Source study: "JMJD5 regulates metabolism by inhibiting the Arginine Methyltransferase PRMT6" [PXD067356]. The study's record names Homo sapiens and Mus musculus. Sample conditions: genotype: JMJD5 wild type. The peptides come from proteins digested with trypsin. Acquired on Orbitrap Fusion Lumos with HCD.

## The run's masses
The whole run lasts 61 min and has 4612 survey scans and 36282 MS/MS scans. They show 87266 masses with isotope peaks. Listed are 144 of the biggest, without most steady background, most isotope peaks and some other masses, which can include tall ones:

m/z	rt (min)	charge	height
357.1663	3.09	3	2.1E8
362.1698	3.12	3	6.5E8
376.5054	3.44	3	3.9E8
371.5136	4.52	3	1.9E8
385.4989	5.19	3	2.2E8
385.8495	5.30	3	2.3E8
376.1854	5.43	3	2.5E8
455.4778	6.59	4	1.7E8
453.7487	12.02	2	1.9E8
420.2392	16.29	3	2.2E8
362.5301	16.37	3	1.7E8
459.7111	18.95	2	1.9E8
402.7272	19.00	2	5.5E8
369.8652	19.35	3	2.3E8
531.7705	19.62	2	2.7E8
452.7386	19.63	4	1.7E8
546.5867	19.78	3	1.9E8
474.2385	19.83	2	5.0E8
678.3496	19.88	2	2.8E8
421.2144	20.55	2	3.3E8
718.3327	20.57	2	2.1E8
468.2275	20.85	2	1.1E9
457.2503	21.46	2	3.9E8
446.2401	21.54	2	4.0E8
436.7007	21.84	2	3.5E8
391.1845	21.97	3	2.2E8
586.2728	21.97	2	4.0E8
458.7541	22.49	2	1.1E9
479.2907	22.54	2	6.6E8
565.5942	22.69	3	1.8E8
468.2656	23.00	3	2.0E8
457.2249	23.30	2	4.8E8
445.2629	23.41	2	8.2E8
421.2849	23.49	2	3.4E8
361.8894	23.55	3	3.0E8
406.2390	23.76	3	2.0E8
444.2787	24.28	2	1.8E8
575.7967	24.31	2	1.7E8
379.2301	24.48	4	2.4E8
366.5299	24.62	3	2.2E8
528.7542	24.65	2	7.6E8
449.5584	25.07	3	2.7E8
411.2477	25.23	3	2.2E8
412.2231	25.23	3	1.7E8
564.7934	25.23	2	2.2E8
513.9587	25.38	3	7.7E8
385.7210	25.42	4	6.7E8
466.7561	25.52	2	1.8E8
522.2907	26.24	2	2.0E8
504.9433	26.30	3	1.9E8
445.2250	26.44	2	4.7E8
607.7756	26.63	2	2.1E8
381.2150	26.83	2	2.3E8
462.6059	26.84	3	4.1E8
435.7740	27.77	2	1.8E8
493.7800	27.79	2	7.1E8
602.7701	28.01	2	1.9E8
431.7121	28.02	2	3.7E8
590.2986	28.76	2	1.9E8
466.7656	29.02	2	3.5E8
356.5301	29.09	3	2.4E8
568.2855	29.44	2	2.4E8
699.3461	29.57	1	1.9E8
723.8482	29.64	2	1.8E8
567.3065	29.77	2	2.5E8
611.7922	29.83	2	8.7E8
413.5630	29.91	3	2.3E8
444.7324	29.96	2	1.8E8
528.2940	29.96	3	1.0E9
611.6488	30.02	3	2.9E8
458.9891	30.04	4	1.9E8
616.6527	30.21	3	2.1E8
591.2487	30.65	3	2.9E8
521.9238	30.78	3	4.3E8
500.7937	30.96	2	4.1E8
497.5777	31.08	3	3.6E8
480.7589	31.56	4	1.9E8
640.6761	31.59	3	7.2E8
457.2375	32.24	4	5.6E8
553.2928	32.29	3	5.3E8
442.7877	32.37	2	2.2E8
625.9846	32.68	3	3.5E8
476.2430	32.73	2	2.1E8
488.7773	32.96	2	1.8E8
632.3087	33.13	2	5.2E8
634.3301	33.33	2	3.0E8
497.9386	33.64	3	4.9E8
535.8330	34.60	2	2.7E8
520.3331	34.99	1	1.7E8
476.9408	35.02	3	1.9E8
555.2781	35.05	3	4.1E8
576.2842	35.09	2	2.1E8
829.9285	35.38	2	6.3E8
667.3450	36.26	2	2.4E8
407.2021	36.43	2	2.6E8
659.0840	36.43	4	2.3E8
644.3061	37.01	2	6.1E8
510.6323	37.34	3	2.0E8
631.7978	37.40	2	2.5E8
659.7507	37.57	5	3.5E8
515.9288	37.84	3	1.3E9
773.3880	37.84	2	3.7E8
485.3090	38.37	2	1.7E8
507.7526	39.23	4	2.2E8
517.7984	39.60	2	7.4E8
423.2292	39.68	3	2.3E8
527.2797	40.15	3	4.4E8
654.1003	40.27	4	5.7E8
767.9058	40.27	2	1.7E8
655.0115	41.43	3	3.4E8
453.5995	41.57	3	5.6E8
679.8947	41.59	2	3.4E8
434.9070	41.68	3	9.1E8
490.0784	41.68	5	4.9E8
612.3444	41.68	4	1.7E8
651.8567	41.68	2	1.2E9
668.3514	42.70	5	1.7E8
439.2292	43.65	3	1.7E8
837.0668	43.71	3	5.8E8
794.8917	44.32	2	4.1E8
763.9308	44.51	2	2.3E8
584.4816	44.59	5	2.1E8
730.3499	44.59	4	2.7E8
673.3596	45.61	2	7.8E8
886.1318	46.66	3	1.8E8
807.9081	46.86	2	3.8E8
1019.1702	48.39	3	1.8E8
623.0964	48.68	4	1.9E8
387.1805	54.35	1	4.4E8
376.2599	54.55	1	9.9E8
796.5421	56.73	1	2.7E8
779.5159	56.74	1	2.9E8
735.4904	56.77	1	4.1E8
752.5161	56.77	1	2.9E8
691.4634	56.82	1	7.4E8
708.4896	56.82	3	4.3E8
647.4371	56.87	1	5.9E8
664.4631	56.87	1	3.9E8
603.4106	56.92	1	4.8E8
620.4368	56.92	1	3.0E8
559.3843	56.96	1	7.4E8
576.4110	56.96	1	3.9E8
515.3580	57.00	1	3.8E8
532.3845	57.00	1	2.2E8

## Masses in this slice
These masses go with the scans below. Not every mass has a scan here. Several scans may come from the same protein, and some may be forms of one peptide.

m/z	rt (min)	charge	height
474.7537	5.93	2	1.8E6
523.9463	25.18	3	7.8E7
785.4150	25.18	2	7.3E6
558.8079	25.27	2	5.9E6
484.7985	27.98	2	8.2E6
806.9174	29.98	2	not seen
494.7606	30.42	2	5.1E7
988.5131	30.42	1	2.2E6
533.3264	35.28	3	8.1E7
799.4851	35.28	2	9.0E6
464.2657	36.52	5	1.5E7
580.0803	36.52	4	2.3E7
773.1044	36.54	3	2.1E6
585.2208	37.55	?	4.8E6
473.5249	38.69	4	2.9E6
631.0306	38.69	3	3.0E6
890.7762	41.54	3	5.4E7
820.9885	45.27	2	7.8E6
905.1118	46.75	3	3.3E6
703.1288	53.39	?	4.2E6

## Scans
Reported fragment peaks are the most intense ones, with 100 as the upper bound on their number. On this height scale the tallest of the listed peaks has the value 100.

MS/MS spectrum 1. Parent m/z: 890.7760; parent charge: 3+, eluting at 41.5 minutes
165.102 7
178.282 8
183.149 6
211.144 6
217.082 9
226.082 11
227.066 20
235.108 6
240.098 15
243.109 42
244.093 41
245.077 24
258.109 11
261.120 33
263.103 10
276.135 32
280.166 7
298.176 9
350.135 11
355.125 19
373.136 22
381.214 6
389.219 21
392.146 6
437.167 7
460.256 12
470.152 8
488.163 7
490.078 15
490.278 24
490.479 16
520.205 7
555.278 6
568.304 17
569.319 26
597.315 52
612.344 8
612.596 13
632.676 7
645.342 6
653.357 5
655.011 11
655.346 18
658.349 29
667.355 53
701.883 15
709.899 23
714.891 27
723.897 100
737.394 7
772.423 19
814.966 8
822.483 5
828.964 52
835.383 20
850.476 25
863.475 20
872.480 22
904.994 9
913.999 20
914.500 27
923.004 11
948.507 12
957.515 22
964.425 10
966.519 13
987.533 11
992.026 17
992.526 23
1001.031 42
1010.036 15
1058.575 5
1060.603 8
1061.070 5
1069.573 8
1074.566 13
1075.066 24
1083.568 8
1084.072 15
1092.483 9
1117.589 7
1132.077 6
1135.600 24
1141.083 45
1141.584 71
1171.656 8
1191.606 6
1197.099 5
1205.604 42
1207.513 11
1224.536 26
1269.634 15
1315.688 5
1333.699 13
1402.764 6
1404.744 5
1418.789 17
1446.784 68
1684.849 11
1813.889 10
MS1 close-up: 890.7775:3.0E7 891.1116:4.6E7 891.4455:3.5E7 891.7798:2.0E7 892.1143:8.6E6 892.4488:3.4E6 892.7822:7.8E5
Ranked matches: {"FQLAHPRSPTPTLPLSTSSFDEQN": "99%"}
From: Proline-rich protein 11 (PRR11, Q96HE9)
Annotation: b13^2+ (723.897); b21^2+ iso1 (1141.584); b13 (1446.784); b12^2+ (667.355); b5 (597.315); b15^2+ (828.964); b21^2+ (1141.083); y2-18 (243.109); b19-18^2+ (1001.031); b22^2+ (1205.604); y2-17 (244.093); y2 (261.120); b2 (276.135); b12-18^2+ (658.349); b17-18^2+ iso1 (914.500); b13-18^2+ (714.891); a5 (569.319); y11 (1224.536); b7 (850.476); b10 (1135.600); int(DE) (245.077); b20-17^2+ (1075.066); b16^2+ (872.480); b18-18^2+ (957.515); y3-17 (373.136); b3 (389.219); b16-18^2+ (863.475); int(DE-18) (227.066); b17-18^2+ (913.999); b14^2+ (772.423); a13 (1418.789); b10^2+ (568.304); int(EQ-18) (240.098); b23^2+ (1269.634); b19^2+ (1010.036); b20^2+ iso1 (1084.072); b18^2+ (966.519); b12 (1333.699); b20-18^2+ (1074.566); b4 (460.256); int(EQ) (258.109); b17^2+ (923.004); y11-17 (1207.513); int(SFD) (350.135); int(FD) (263.103); int(DE-28) (217.082); int(PLS) (298.176); b20^2+ (1083.568); int(FDEQ) (520.205); int(SSFD) (437.167); b10-18 (1117.589); y4-17 (488.163); int(PLS-18) (280.166); int(LP) (211.144); int(FDE) (392.146); int(LP-28) (183.149); b21-18^2+ (1132.077); int(SF) (235.108); b22-17^2+ (1197.099); b12-18 (1315.688)

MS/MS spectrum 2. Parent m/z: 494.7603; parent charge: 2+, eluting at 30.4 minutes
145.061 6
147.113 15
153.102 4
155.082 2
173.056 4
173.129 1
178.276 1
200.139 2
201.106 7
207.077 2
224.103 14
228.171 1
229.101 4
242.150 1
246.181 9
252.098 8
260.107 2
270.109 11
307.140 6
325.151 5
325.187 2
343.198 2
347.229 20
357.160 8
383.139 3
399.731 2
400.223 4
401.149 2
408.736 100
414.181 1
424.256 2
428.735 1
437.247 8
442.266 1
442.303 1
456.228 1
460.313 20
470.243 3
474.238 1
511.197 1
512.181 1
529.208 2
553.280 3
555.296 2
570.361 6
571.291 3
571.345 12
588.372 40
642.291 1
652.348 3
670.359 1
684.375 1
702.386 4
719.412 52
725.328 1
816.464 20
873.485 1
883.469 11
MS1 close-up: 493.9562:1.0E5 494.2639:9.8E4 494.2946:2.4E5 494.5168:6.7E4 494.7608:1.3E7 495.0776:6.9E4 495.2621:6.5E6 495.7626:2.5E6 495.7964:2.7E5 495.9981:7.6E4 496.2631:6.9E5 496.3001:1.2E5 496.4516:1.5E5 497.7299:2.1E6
Ranked matches: {"DGPMQITVK": "99%"}
From: Proline-rich protein 11 (PRR11, Q96HE9)
Annotation: y7^2+ (408.736); y6 (719.412); y5 (588.372); y3 (347.229); y7 (816.464); y4 (460.313); y1 (147.113); y5-17 (571.345); b3 (270.109); y2 (246.181); y8^2+ (437.247); b3-18 (252.098); int(PMQ) (357.160); int(PM-28) (201.106); a2 (145.061); y5-18 (570.361); int(PM) (229.101); b2 (173.056); y7-17^2+ (400.223); y6-17 (702.386); b4-18 (383.139); int(PMQI) (470.243); int(PMQIT) (571.291); int(GP) (155.082); b5 (529.208); int(QIT-18) (325.187); int(MQ) (260.107); b4 (401.149); int(QIT) (343.198); y7-18^2+ (399.731); y4-18 (442.303); y8 (873.485); int(GPMQ) (414.181); int(PMQITV) (670.359); y8-17^2+ (428.735); b5-18 (511.197); int(QI) (242.150); y2-18 (228.171); b7-18 (725.328); b6 (642.291); int(MQIT) (474.238); b5-17 (512.181); int(QITV) (442.266)

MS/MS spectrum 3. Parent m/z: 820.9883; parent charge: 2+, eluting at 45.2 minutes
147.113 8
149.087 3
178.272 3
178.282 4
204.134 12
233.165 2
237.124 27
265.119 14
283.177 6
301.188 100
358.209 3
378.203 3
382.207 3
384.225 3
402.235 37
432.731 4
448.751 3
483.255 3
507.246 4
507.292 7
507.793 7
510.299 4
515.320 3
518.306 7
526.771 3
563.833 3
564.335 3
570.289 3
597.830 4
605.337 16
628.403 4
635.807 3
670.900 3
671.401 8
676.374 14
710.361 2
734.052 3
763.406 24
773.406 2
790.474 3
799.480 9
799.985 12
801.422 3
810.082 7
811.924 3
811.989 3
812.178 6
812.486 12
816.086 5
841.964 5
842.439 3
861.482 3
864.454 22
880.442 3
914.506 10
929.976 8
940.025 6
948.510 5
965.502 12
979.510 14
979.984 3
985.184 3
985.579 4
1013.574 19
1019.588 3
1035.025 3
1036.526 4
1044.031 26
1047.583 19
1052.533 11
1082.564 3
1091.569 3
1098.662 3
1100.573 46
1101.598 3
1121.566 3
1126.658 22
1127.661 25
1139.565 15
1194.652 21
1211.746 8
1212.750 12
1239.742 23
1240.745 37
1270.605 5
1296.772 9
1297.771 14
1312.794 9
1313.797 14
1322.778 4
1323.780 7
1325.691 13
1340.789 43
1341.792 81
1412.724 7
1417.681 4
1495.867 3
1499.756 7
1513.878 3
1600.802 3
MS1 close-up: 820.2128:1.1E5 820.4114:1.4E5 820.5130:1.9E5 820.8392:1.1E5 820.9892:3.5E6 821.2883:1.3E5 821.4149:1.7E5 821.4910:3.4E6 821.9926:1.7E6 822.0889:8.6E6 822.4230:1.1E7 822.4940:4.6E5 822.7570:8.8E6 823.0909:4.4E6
Ranked matches: no peptide assigned

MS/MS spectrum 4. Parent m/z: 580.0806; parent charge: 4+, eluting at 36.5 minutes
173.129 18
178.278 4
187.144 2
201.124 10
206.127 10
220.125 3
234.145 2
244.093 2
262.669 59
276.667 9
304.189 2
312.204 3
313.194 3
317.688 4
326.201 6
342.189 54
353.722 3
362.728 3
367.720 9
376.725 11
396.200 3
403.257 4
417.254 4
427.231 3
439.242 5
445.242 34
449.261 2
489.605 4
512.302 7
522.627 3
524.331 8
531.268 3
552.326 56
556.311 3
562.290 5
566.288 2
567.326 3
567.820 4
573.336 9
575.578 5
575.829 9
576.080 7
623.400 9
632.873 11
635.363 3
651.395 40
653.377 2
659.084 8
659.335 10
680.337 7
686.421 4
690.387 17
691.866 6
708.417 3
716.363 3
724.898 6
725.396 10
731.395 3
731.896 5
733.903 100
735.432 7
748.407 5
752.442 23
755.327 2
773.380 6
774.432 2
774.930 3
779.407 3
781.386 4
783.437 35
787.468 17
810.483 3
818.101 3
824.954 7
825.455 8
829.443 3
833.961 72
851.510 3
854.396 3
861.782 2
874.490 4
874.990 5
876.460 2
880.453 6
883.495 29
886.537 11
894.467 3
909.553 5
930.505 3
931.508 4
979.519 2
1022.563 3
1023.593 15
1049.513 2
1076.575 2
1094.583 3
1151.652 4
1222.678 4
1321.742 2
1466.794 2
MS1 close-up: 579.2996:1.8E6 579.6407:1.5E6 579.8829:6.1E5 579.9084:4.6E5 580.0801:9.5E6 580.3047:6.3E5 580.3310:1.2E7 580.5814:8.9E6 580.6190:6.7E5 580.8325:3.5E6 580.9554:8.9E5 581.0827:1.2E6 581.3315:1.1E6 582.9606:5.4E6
Ranked matches: {"ARNPLVTVSDLQHVTLKPNSK": "99%"}
From: Proline-rich protein 11 (PRR11, Q96HE9)
Annotation: y13^2+ (733.903); y15^2+ (833.961); b5 (552.326); b3 (342.189); b6 (651.395); y14^2+ (783.437); y4 (445.242); y16^2+ (883.495); b7 (752.442); int(VT-28) (173.129); y7 (787.468); y12^2+ (690.387); y9 (1023.593); y8 (886.537); b7^2+ (376.725); y11^2+ (632.873); y13-17^2+ (725.396); int(VT) (201.124); prec-17^4+ (575.829); y5 (573.336); b5^2+ (276.667); b7-18^2+ (367.720); a6 (623.400); y15-17^2+ (825.455); a5 (524.331); y9^2+ (512.302); prec-17^4+ iso1 (576.080); y15-18^2+ (824.954); y13-18^2+ (724.898); b6^2+ (326.201); y16-17^2+ (874.990); prec-18^4+ (575.578); b4 (439.242); b8-18^2+ (417.254); b6-17^2+ (317.688); y13^3+ (489.605); y10-17^2+ (567.820); y16-18^2+ (874.490); y6 (686.421); y10 (1151.652); y14-17^2+ (774.930); y14^3+ (522.627); y4-18 (427.231); y15^3+ (556.311); b8 (851.510); y10-18^2+ (567.326); b4^2+ (220.125); y14-18^2+ (774.432); y2 (234.145); y13 (1466.794)

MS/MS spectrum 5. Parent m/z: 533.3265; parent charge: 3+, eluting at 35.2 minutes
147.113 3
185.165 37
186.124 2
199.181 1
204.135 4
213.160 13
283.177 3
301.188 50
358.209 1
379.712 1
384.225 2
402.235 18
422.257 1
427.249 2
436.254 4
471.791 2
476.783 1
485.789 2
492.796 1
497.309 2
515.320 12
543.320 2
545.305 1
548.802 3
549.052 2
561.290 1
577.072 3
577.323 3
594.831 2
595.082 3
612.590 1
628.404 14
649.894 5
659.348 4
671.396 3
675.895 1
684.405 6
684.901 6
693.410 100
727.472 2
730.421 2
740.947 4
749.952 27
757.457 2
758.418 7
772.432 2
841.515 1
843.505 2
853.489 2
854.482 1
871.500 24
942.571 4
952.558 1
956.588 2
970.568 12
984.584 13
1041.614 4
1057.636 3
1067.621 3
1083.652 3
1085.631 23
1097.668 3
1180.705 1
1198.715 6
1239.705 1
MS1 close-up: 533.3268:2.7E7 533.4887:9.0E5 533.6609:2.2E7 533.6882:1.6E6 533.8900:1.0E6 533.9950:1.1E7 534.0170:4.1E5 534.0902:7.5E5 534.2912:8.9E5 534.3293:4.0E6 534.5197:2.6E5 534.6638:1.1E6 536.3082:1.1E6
Ranked matches: {"VLSTRVTNVLITPGK": "99%"}
From: Proline-rich protein 11 (PRR11, Q96HE9)
Annotation: y13^2+ (693.410); y3 (301.188); a2 (185.165); y14^2+ (749.952); b8 (871.500); y4 (402.235); y6 (628.404); b2 (213.160); y5 (515.320); b9 (970.568); y13-17^2+ (684.901); y13-18^2+ (684.405); y12^2+ (649.894); y14-18^2+ (740.947); b8^2+ (436.254); y9 (942.571); y2 (204.135); y3-18 (283.177); b10 (1083.652); y1 (147.113); y5-18 (497.309); b7 (757.457); y7 (727.472); b8-18^2+ (427.249); b8-18 (853.489); a8 (843.505); b9^2+ (485.789); y4-18 (384.225); y2-18 (186.124); y8 (841.515); y11-17 (1180.705); b9-18 (952.558); b9-18^2+ (476.783); b8-17 (854.482)

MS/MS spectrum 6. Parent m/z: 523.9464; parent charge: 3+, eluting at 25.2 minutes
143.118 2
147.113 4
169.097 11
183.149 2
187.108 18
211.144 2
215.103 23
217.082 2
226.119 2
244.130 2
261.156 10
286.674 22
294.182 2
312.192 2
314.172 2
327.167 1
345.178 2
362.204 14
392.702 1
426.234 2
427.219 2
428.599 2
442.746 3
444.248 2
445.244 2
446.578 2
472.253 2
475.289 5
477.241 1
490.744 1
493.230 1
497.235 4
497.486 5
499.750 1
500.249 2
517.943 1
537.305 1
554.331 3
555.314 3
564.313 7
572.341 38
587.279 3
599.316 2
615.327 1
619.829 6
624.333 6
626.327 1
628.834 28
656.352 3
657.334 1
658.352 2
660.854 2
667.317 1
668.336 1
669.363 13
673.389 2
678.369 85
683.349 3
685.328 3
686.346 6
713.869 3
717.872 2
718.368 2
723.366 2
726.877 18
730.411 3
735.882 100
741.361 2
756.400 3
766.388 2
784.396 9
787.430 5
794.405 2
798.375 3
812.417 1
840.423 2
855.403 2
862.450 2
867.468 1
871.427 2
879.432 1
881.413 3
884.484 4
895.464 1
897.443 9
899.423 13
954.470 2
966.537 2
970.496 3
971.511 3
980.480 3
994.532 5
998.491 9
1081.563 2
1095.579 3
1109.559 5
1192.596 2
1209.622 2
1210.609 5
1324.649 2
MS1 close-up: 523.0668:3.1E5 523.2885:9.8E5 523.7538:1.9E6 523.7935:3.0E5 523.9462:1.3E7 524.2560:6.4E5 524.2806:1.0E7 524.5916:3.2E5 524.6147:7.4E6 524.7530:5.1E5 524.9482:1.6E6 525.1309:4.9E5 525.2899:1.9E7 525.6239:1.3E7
Ranked matches: {"VDVERSPGGTPLTNK": "99%"}
From: Proline-rich protein 11 (PRR11, Q96HE9)
Annotation: y14^2+ (735.882); y13^2+ (678.369); y5 (572.341); y12^2+ (628.834); b2 (215.103); y5^2+ (286.674); y14-18^2+ (726.877); a2 (187.108); y3 (362.204); y13-18^2+ (669.363); y2 (261.156); b9 (897.443); b10 (998.491); y11^2+ (564.313); b6 (686.346); y12-18^2+ (619.829); y8 (787.430); y4 (475.289); y9 (884.484); y1 (147.113); y5-17 (555.314); b10-18 (980.480); y10 (971.511); y5-18 (554.331); y9^2+ (442.746); a10 (970.496); y7 (730.411); y2-17 (244.130); int(TPL) (312.192); int(DVER) (500.249); y3-17 (345.178); int(PL) (211.144); int(PL-28) (183.149); y6 (673.389); b5 (599.316); b8 (840.423); int(PLTN) (426.234); int(VERS) (472.253); int(TPL-18) (294.182); b3 (314.172); a6 (658.352); b6-18 (668.336); b10^2+ (499.750); b10-18^2+ (490.744); prec-18^3+ (517.943); b9-18 (879.432)

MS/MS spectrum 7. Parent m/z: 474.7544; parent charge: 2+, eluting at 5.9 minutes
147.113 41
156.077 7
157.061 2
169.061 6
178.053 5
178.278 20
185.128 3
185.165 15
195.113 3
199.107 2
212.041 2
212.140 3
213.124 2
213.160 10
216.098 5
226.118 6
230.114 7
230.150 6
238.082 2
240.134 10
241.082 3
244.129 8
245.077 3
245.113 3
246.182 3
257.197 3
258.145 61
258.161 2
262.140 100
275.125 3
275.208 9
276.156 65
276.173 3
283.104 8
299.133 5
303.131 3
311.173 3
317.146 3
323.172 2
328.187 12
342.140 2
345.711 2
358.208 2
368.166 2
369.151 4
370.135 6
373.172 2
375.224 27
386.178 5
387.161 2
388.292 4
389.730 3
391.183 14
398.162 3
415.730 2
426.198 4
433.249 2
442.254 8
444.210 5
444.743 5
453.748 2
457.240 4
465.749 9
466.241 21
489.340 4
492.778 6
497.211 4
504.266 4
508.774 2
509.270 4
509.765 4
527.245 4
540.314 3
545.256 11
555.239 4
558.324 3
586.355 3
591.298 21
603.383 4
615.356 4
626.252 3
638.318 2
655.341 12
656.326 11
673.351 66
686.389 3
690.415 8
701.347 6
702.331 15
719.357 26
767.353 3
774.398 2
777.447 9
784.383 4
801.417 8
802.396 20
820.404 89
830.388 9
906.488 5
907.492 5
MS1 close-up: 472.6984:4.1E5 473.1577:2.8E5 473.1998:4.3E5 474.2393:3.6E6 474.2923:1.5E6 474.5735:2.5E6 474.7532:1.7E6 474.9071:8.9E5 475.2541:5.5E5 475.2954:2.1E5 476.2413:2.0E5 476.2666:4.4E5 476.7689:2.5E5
Ranked matches: {"KTQSLDEK": "99%"}
From: Proline-rich protein 11 (PRR11, Q96HE9)
Annotation: y7 (820.404); b6 (673.351); y2 (276.156); y2-18 (258.145); y1 (147.113); y6 (719.357); y5 (591.298); prec-17^2+ (466.241); b7 (802.396); y6-17 (702.331); y3 (391.183); b6-18 (655.341); b6-17 (656.326); prec-18^2+ (465.749); int(TQ) (230.114); b2 (230.150); y6-18 (701.347); int(TQS-18) (299.133); int(QS) (216.098); int(QSLD) (444.210); y4 (504.266); b7-18 (784.383); b5 (558.324); b5-18 (540.314); int(DE) (245.077); b2-18 (212.140); int(TQS) (317.146); y3-18 (373.172); b2-17 (213.124); a7 (774.398); b3 (358.208)
Likely interfering peptide: QGNSQESSNTIKK (3+, m/z 474.24): y2 (275.208); b4 (387.161); y3 (388.292); y4 (489.340); y5 (603.383); y6 (690.415); y7 (777.447); y8 (906.488)

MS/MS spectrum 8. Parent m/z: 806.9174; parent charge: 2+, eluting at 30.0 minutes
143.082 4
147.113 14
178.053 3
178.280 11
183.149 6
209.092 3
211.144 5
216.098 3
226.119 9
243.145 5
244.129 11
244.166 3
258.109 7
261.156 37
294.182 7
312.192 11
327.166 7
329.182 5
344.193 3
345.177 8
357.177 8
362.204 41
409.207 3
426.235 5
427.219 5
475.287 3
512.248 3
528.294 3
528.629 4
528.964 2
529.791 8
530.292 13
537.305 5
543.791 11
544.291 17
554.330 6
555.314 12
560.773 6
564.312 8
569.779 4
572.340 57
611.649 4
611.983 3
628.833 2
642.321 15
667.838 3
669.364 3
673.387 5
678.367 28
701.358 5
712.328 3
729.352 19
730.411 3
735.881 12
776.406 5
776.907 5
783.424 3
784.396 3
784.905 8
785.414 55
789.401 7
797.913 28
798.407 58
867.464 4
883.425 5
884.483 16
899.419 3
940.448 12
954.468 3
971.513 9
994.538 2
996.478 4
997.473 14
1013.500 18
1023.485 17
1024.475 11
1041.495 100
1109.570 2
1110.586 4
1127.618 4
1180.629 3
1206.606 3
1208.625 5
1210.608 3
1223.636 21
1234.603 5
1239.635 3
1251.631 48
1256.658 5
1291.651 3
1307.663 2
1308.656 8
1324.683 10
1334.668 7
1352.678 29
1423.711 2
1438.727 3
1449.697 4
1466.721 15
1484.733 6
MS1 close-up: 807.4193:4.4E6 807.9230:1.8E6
Relative to scan 6, this peptide measures about 43.00 Da heavier. The peaks in common include scan 6's y6, y7, y9, y10, y11^2+, y12^2+, y13^2+ and y14^2+. Shifted by that mass: that scan's b2 to 258.109, b3 to 357.177, b5 to 642.321, b6 to 729.352, b8 to 883.425.
Ranked matches: {"(carb)-VDVERSPGGTPLTNK": "90%"}
From: Proline-rich protein 11 (PRR11, Q96HE9)
Annotation: b10 (1041.495); prec-17^2+ (798.407); y5 (572.340); b12 (1251.631); y3 (362.204); y2 (261.156); b13 (1352.678); y13^2+ (678.367); prec-18^2+ (797.913); a12 (1223.636); b6 (729.352); a10 (1013.500); b10-18 (1023.485); y9 (884.483); b14 (1466.721); b5 (642.321); y1 (147.113); b9 (940.448); y5-17 (555.314); y14^2+ (735.881); b10-17 (1024.475); y2-17 (244.129); int(TPL) (312.192); a13 (1324.683); y10 (971.513); y3-17 (345.177); y11^2+ (564.312); b3 (357.177); int(TPL-18) (294.182); b2 (258.109); b13-18 (1334.668); y5-18 (554.330); b11-18^2+ (560.773); int(PL-28) (183.149); int(PLTN) (426.235); y12 (1256.658); b12-17 (1234.603); b8 (883.425); int(PL) (211.144); y6 (673.387); a6 (701.358); a3 (329.182); y2-18 (243.145); b1 (143.082); b11^2+ (569.779); b14-17 (1449.697); y11-17 (1110.586); y9-17 (867.464); y11 (1127.618); y3-18 (344.193); y13-18^2+ (669.364); y12-17 (1239.635); b6-17 (712.328); y4 (475.287); a14 (1438.727); y7 (730.411); int(TN) (216.098); b10-18^2+ (512.248); b13-18^2+ (667.838); y12^2+ (628.833)

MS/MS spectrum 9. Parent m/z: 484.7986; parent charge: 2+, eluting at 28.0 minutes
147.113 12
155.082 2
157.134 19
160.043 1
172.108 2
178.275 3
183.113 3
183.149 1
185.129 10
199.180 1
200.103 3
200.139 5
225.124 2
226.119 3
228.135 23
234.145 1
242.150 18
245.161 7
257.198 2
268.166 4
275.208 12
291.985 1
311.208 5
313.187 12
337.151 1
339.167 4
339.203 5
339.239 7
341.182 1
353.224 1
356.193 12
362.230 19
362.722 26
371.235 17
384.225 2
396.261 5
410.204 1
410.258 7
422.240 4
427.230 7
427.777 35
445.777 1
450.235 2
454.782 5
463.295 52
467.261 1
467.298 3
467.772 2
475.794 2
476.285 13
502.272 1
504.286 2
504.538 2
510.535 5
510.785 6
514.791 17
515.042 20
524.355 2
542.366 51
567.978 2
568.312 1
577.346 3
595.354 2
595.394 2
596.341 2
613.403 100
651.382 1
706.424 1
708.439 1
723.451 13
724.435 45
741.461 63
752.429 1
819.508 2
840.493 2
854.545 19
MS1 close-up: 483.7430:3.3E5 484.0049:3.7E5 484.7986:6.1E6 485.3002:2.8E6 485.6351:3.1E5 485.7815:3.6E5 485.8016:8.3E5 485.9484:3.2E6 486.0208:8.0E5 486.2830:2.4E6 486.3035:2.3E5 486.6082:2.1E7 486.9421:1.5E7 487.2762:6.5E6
Ranked matches: {"(carb)-ALQAGPLKK": "85%"}
From: Proline-rich protein 11 (PRR11, Q96HE9)
Annotation: y6 (613.403); y7 (741.461); y5 (542.366); y7-17 (724.435); y8^2+ (427.777); y7-17^2+ (362.722); b2 (228.135); y8 (854.545); int(LQ) (242.150); y7^2+ (371.235); prec-17^2+ (476.285); b3 (356.193); y2 (275.208); y1 (147.113); int(LQA) (313.187); b4 (427.230); int(PLK) (339.239); a2 (200.139); int(GPLK) (396.261); int(AGPL) (339.203); b3-17 (339.167); int(GPL) (268.166); int(QA) (200.103); int(AGP) (226.119); y2-18 (257.198); int(GP) (155.082); prec-18^2+ (475.794); int(QA-28) (172.108); b4-17 (410.204)

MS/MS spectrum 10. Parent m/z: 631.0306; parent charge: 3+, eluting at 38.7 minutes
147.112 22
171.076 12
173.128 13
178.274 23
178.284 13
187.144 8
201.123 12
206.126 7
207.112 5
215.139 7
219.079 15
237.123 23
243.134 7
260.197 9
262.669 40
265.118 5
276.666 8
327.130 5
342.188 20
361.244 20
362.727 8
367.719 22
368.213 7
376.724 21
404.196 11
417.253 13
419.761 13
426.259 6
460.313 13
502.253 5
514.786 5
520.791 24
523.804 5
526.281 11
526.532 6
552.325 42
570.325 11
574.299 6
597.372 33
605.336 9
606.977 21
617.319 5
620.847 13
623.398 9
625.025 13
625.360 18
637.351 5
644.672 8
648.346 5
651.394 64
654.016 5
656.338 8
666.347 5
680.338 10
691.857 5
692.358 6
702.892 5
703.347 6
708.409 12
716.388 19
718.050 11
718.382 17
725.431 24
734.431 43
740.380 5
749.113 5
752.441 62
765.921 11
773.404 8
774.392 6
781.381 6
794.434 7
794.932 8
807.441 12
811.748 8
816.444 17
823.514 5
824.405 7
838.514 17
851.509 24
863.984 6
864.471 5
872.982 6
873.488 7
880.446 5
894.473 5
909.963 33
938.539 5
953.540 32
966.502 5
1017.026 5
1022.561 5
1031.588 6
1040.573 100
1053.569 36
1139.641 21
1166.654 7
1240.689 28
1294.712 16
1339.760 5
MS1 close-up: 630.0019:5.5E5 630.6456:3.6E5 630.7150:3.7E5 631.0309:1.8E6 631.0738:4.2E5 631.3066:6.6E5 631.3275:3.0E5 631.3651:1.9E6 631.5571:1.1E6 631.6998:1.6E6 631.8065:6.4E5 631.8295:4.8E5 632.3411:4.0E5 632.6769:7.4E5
Compared with scan 4, the neutral mass is about 426.22 Da lighter. The peaks in common include that scan's b3, b5, b5^2+, b6, b7, b7^2+ and b8. Shifted by that mass: that scan's y5 to 147.112 (y1 here), y6 to 260.197 (y2 here), y7 to 361.244 (y3 here), y8 to 460.313 (y4 here), y9 to 597.372 (y5 here).
Ranked matches: {"ARNPLVTVSDLQHVTLK": "99%"}
From: Proline-rich protein 11 (PRR11, Q96HE9)
Annotation: y9 (1040.573); b6 (651.394); b7 (752.441); b7-18 (734.431); b5 (552.325); b10 (1053.569); y5 (597.372); y8 (953.540); y11 (1240.689); y6 (725.431); y9^2+ (520.791); b8 (851.509); b7-18^2+ (367.719); y1 (147.112); y10 (1139.641); b7^2+ (376.724); b3 (342.188); y3 (361.244); b13^2+ (716.388); prec-17^3+ (625.360); b15^2+ (816.444); y7 (838.514); b12 (1294.712); y11^2+ (620.847); b8-18^2+ (417.253); prec-18^3+ (625.025); y7^2+ (419.761); int(VT-28) (173.128); y4 (460.313); int(VT) (201.123); b15-18^2+ (807.441); y6-17 (708.409); y10^2+ (570.325); b14^2+ (765.921); y2 (260.197); a6 (623.398); int(TL-28) (187.144); b5^2+ (276.666); int(TL) (215.139); b7-17^2+ (368.213); b11 (1166.654); b16^2+ iso1 (873.488); b16-18^2+ (863.984); b16^2+ (872.982); b8^2+ (426.259); a8 (823.514); b16-17^2+ (864.471); y9-18 (1022.561); b9 (938.539); y12 (1339.760)

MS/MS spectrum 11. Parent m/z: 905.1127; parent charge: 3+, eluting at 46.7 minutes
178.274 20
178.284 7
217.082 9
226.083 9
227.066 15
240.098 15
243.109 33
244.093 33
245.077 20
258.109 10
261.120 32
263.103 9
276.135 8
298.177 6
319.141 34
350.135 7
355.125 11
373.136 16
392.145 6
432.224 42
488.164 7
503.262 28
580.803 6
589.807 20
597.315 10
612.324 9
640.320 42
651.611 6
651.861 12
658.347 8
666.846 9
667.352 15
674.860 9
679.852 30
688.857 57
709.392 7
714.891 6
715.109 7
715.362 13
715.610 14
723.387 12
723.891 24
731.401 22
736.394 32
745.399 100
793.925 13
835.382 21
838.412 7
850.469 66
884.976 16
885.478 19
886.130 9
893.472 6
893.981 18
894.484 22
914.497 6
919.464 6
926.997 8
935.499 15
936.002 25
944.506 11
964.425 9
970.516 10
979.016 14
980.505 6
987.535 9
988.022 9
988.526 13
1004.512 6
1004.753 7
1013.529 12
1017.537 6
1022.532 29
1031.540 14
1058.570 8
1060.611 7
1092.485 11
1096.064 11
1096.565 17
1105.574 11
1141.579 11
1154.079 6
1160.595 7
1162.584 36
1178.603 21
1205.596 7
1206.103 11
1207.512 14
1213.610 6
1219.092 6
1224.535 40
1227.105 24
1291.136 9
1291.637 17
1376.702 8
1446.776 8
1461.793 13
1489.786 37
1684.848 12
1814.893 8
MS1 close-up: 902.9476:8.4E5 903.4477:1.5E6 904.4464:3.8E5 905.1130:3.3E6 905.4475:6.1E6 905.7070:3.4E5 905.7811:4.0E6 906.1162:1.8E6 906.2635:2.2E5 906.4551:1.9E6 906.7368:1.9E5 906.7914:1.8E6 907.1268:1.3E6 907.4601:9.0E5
Relative to scan 1, the neutral mass is about 43.01 Da heavier. Recurring here: scan 1's y2 and y11. Shifted by that mass: scan 1's b2 to 319.141, b3 to 432.224, b4 to 503.262, b5 to 640.320, b7 to 893.472.
Ranked matches: {"(carb)-FQLAHPRSPTPTLPLSTSSFDEQN": "85%"}
From: Proline-rich protein 11 (PRR11, Q96HE9)
Annotation: b13^2+ (745.399); b15^2+ (850.469); b12^2+ (688.857); b5 (640.320); b3 (432.224); y11 (1224.535); b13 (1489.786); b21^2+ (1162.584); b2 (319.141); y2-18 (243.109); y2-17 (244.093); b13-18^2+ (736.394); y2 (261.120); b12-18^2+ (679.852); b19-18^2+ (1022.532); b4 (503.262); b17-17^2+ (936.002); b22^2+ (1227.105); b16^2+ iso1 (894.484); b10 (1178.603); int(DE) (245.077); b10^2+ (589.807); b16-18^2+ iso1 (885.478); b16^2+ (893.981); b23^2+ iso1 (1291.637); b20-17^2+ (1096.565); y3-17 (373.136); b16-18^2+ (884.976); b17-18^2+ (935.499); int(EQ-18) (240.098); int(DE-18) (227.066); b18-18^2+ (979.016); y11-17 (1207.512); b19^2+ (1031.540); a13 (1461.793); b14^2+ (793.925); b18^2+ iso1 (988.526); b17^2+ (944.506); b20-18^2+ (1096.064); int(EQ) (258.109); int(FD) (263.103); int(DE-28) (217.082); b18^2+ (988.022); b23^2+ (1291.136); a5 (612.324); b12 (1376.702); y4-17 (488.164); int(SFD) (350.135); b10-18 (1160.595); int(FDE) (392.145); int(PLS) (298.177); b8 (980.505); b21-17^2+ (1154.079); b10-18^2+ (580.803); b7 (893.472)

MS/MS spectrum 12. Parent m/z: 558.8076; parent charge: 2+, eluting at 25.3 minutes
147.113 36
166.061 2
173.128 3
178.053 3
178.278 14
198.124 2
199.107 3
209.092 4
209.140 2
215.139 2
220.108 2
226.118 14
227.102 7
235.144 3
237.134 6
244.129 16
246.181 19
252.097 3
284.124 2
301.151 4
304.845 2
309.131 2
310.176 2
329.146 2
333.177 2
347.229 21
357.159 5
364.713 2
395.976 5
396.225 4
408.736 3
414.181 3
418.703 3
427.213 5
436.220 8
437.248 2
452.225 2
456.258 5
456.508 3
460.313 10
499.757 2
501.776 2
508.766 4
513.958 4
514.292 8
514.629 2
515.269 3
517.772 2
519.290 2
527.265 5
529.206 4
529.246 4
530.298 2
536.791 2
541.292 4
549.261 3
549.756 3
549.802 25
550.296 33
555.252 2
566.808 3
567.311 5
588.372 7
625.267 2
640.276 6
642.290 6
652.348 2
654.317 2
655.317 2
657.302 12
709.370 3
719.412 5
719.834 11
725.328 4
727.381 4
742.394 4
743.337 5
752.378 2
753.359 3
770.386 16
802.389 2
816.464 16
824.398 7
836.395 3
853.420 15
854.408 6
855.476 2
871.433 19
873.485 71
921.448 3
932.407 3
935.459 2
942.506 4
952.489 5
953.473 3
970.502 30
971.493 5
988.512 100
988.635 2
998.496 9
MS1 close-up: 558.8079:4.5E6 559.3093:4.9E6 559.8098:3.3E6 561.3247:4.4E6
Relative to scan 2, this peptide measures about 128.09 Da heavier. The peaks in common include scan 2's y3, y4, y5, y6, y7, y7^2+, y8 and y8^2+. Moved by the same mass: scan 2's b2 to 301.151 (b3 here), b4 to 529.246 (b5 here), b5 to 657.302 (b6 here), b6 to 770.386 (b7 here).
Ranked matches: {"KDGPMQITVK": "99%"}
From: Proline-rich protein 11 (PRR11, Q96HE9)
Annotation: y9 (988.512); y8 (873.485); y1 (147.113); prec-17^2+ (550.296); b9 (970.502); prec-18^2+ (549.802); y3 (347.229); b8 (871.433); y2 (246.181); y7 (816.464); b7 (770.386); b2 (244.129); b8-18 (853.420); b2-18 (226.118); b6 (657.302); y4 (460.313); b8^2+ (436.220); b2-17 (227.102); y5 (588.372); b8-17 (854.408); b6-17 (640.276); b9-18 (952.489); y6 (719.412); b8-18^2+ (427.213); y9-17 (971.493); int(PMQ) (357.159); b3 (301.151); b5 (529.246); a7 (742.394); a9 (942.506); y7^2+ (408.736); b9-17 (953.473); b7-17 (753.359); int(GPMQ) (414.181); b7-18 (752.378); y8^2+ (437.248); int(IT) (215.139); y8-18 (855.476); b3-17 (284.124)

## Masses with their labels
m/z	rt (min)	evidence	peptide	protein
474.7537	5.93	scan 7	KTQSLDEK	PRR11
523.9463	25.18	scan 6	VDVERSPGGTPLTNK	PRR11
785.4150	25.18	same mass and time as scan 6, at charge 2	VDVERSPGGTPLTNK	PRR11
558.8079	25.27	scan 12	KDGPMQITVK	PRR11
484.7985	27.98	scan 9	(carb)-ALQAGPLKK	PRR11
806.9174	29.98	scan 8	(carb)-VDVERSPGGTPLTNK	PRR11
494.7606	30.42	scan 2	DGPMQITVK	PRR11
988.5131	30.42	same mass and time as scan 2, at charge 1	DGPMQITVK	PRR11
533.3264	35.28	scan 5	VLSTRVTNVLITPGK	PRR11
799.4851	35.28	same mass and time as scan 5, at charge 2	VLSTRVTNVLITPGK	PRR11
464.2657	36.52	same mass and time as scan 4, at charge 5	ARNPLVTVSDLQHVTLKPNSK	PRR11
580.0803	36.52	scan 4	ARNPLVTVSDLQHVTLKPNSK	PRR11
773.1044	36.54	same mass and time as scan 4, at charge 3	ARNPLVTVSDLQHVTLKPNSK	PRR11
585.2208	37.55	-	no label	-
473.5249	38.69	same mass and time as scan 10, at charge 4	ARNPLVTVSDLQHVTLK	PRR11
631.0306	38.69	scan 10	ARNPLVTVSDLQHVTLK	PRR11
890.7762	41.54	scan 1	FQLAHPRSPTPTLPLSTSSFDEQN	PRR11
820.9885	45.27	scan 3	no label	-
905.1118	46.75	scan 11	(carb)-FQLAHPRSPTPTLPLSTSSFDEQN	PRR11
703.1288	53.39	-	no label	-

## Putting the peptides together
- Scans 1, 2, 4, 5, 6, 7, 8, 9, 10, 11 and 12: 9 peptides of Proline-rich protein 11 (PRR11, Q96HE9). These scans cover residues 213-230, 239-246, 255-290, 302-316 and 337-360 of its 360 residues.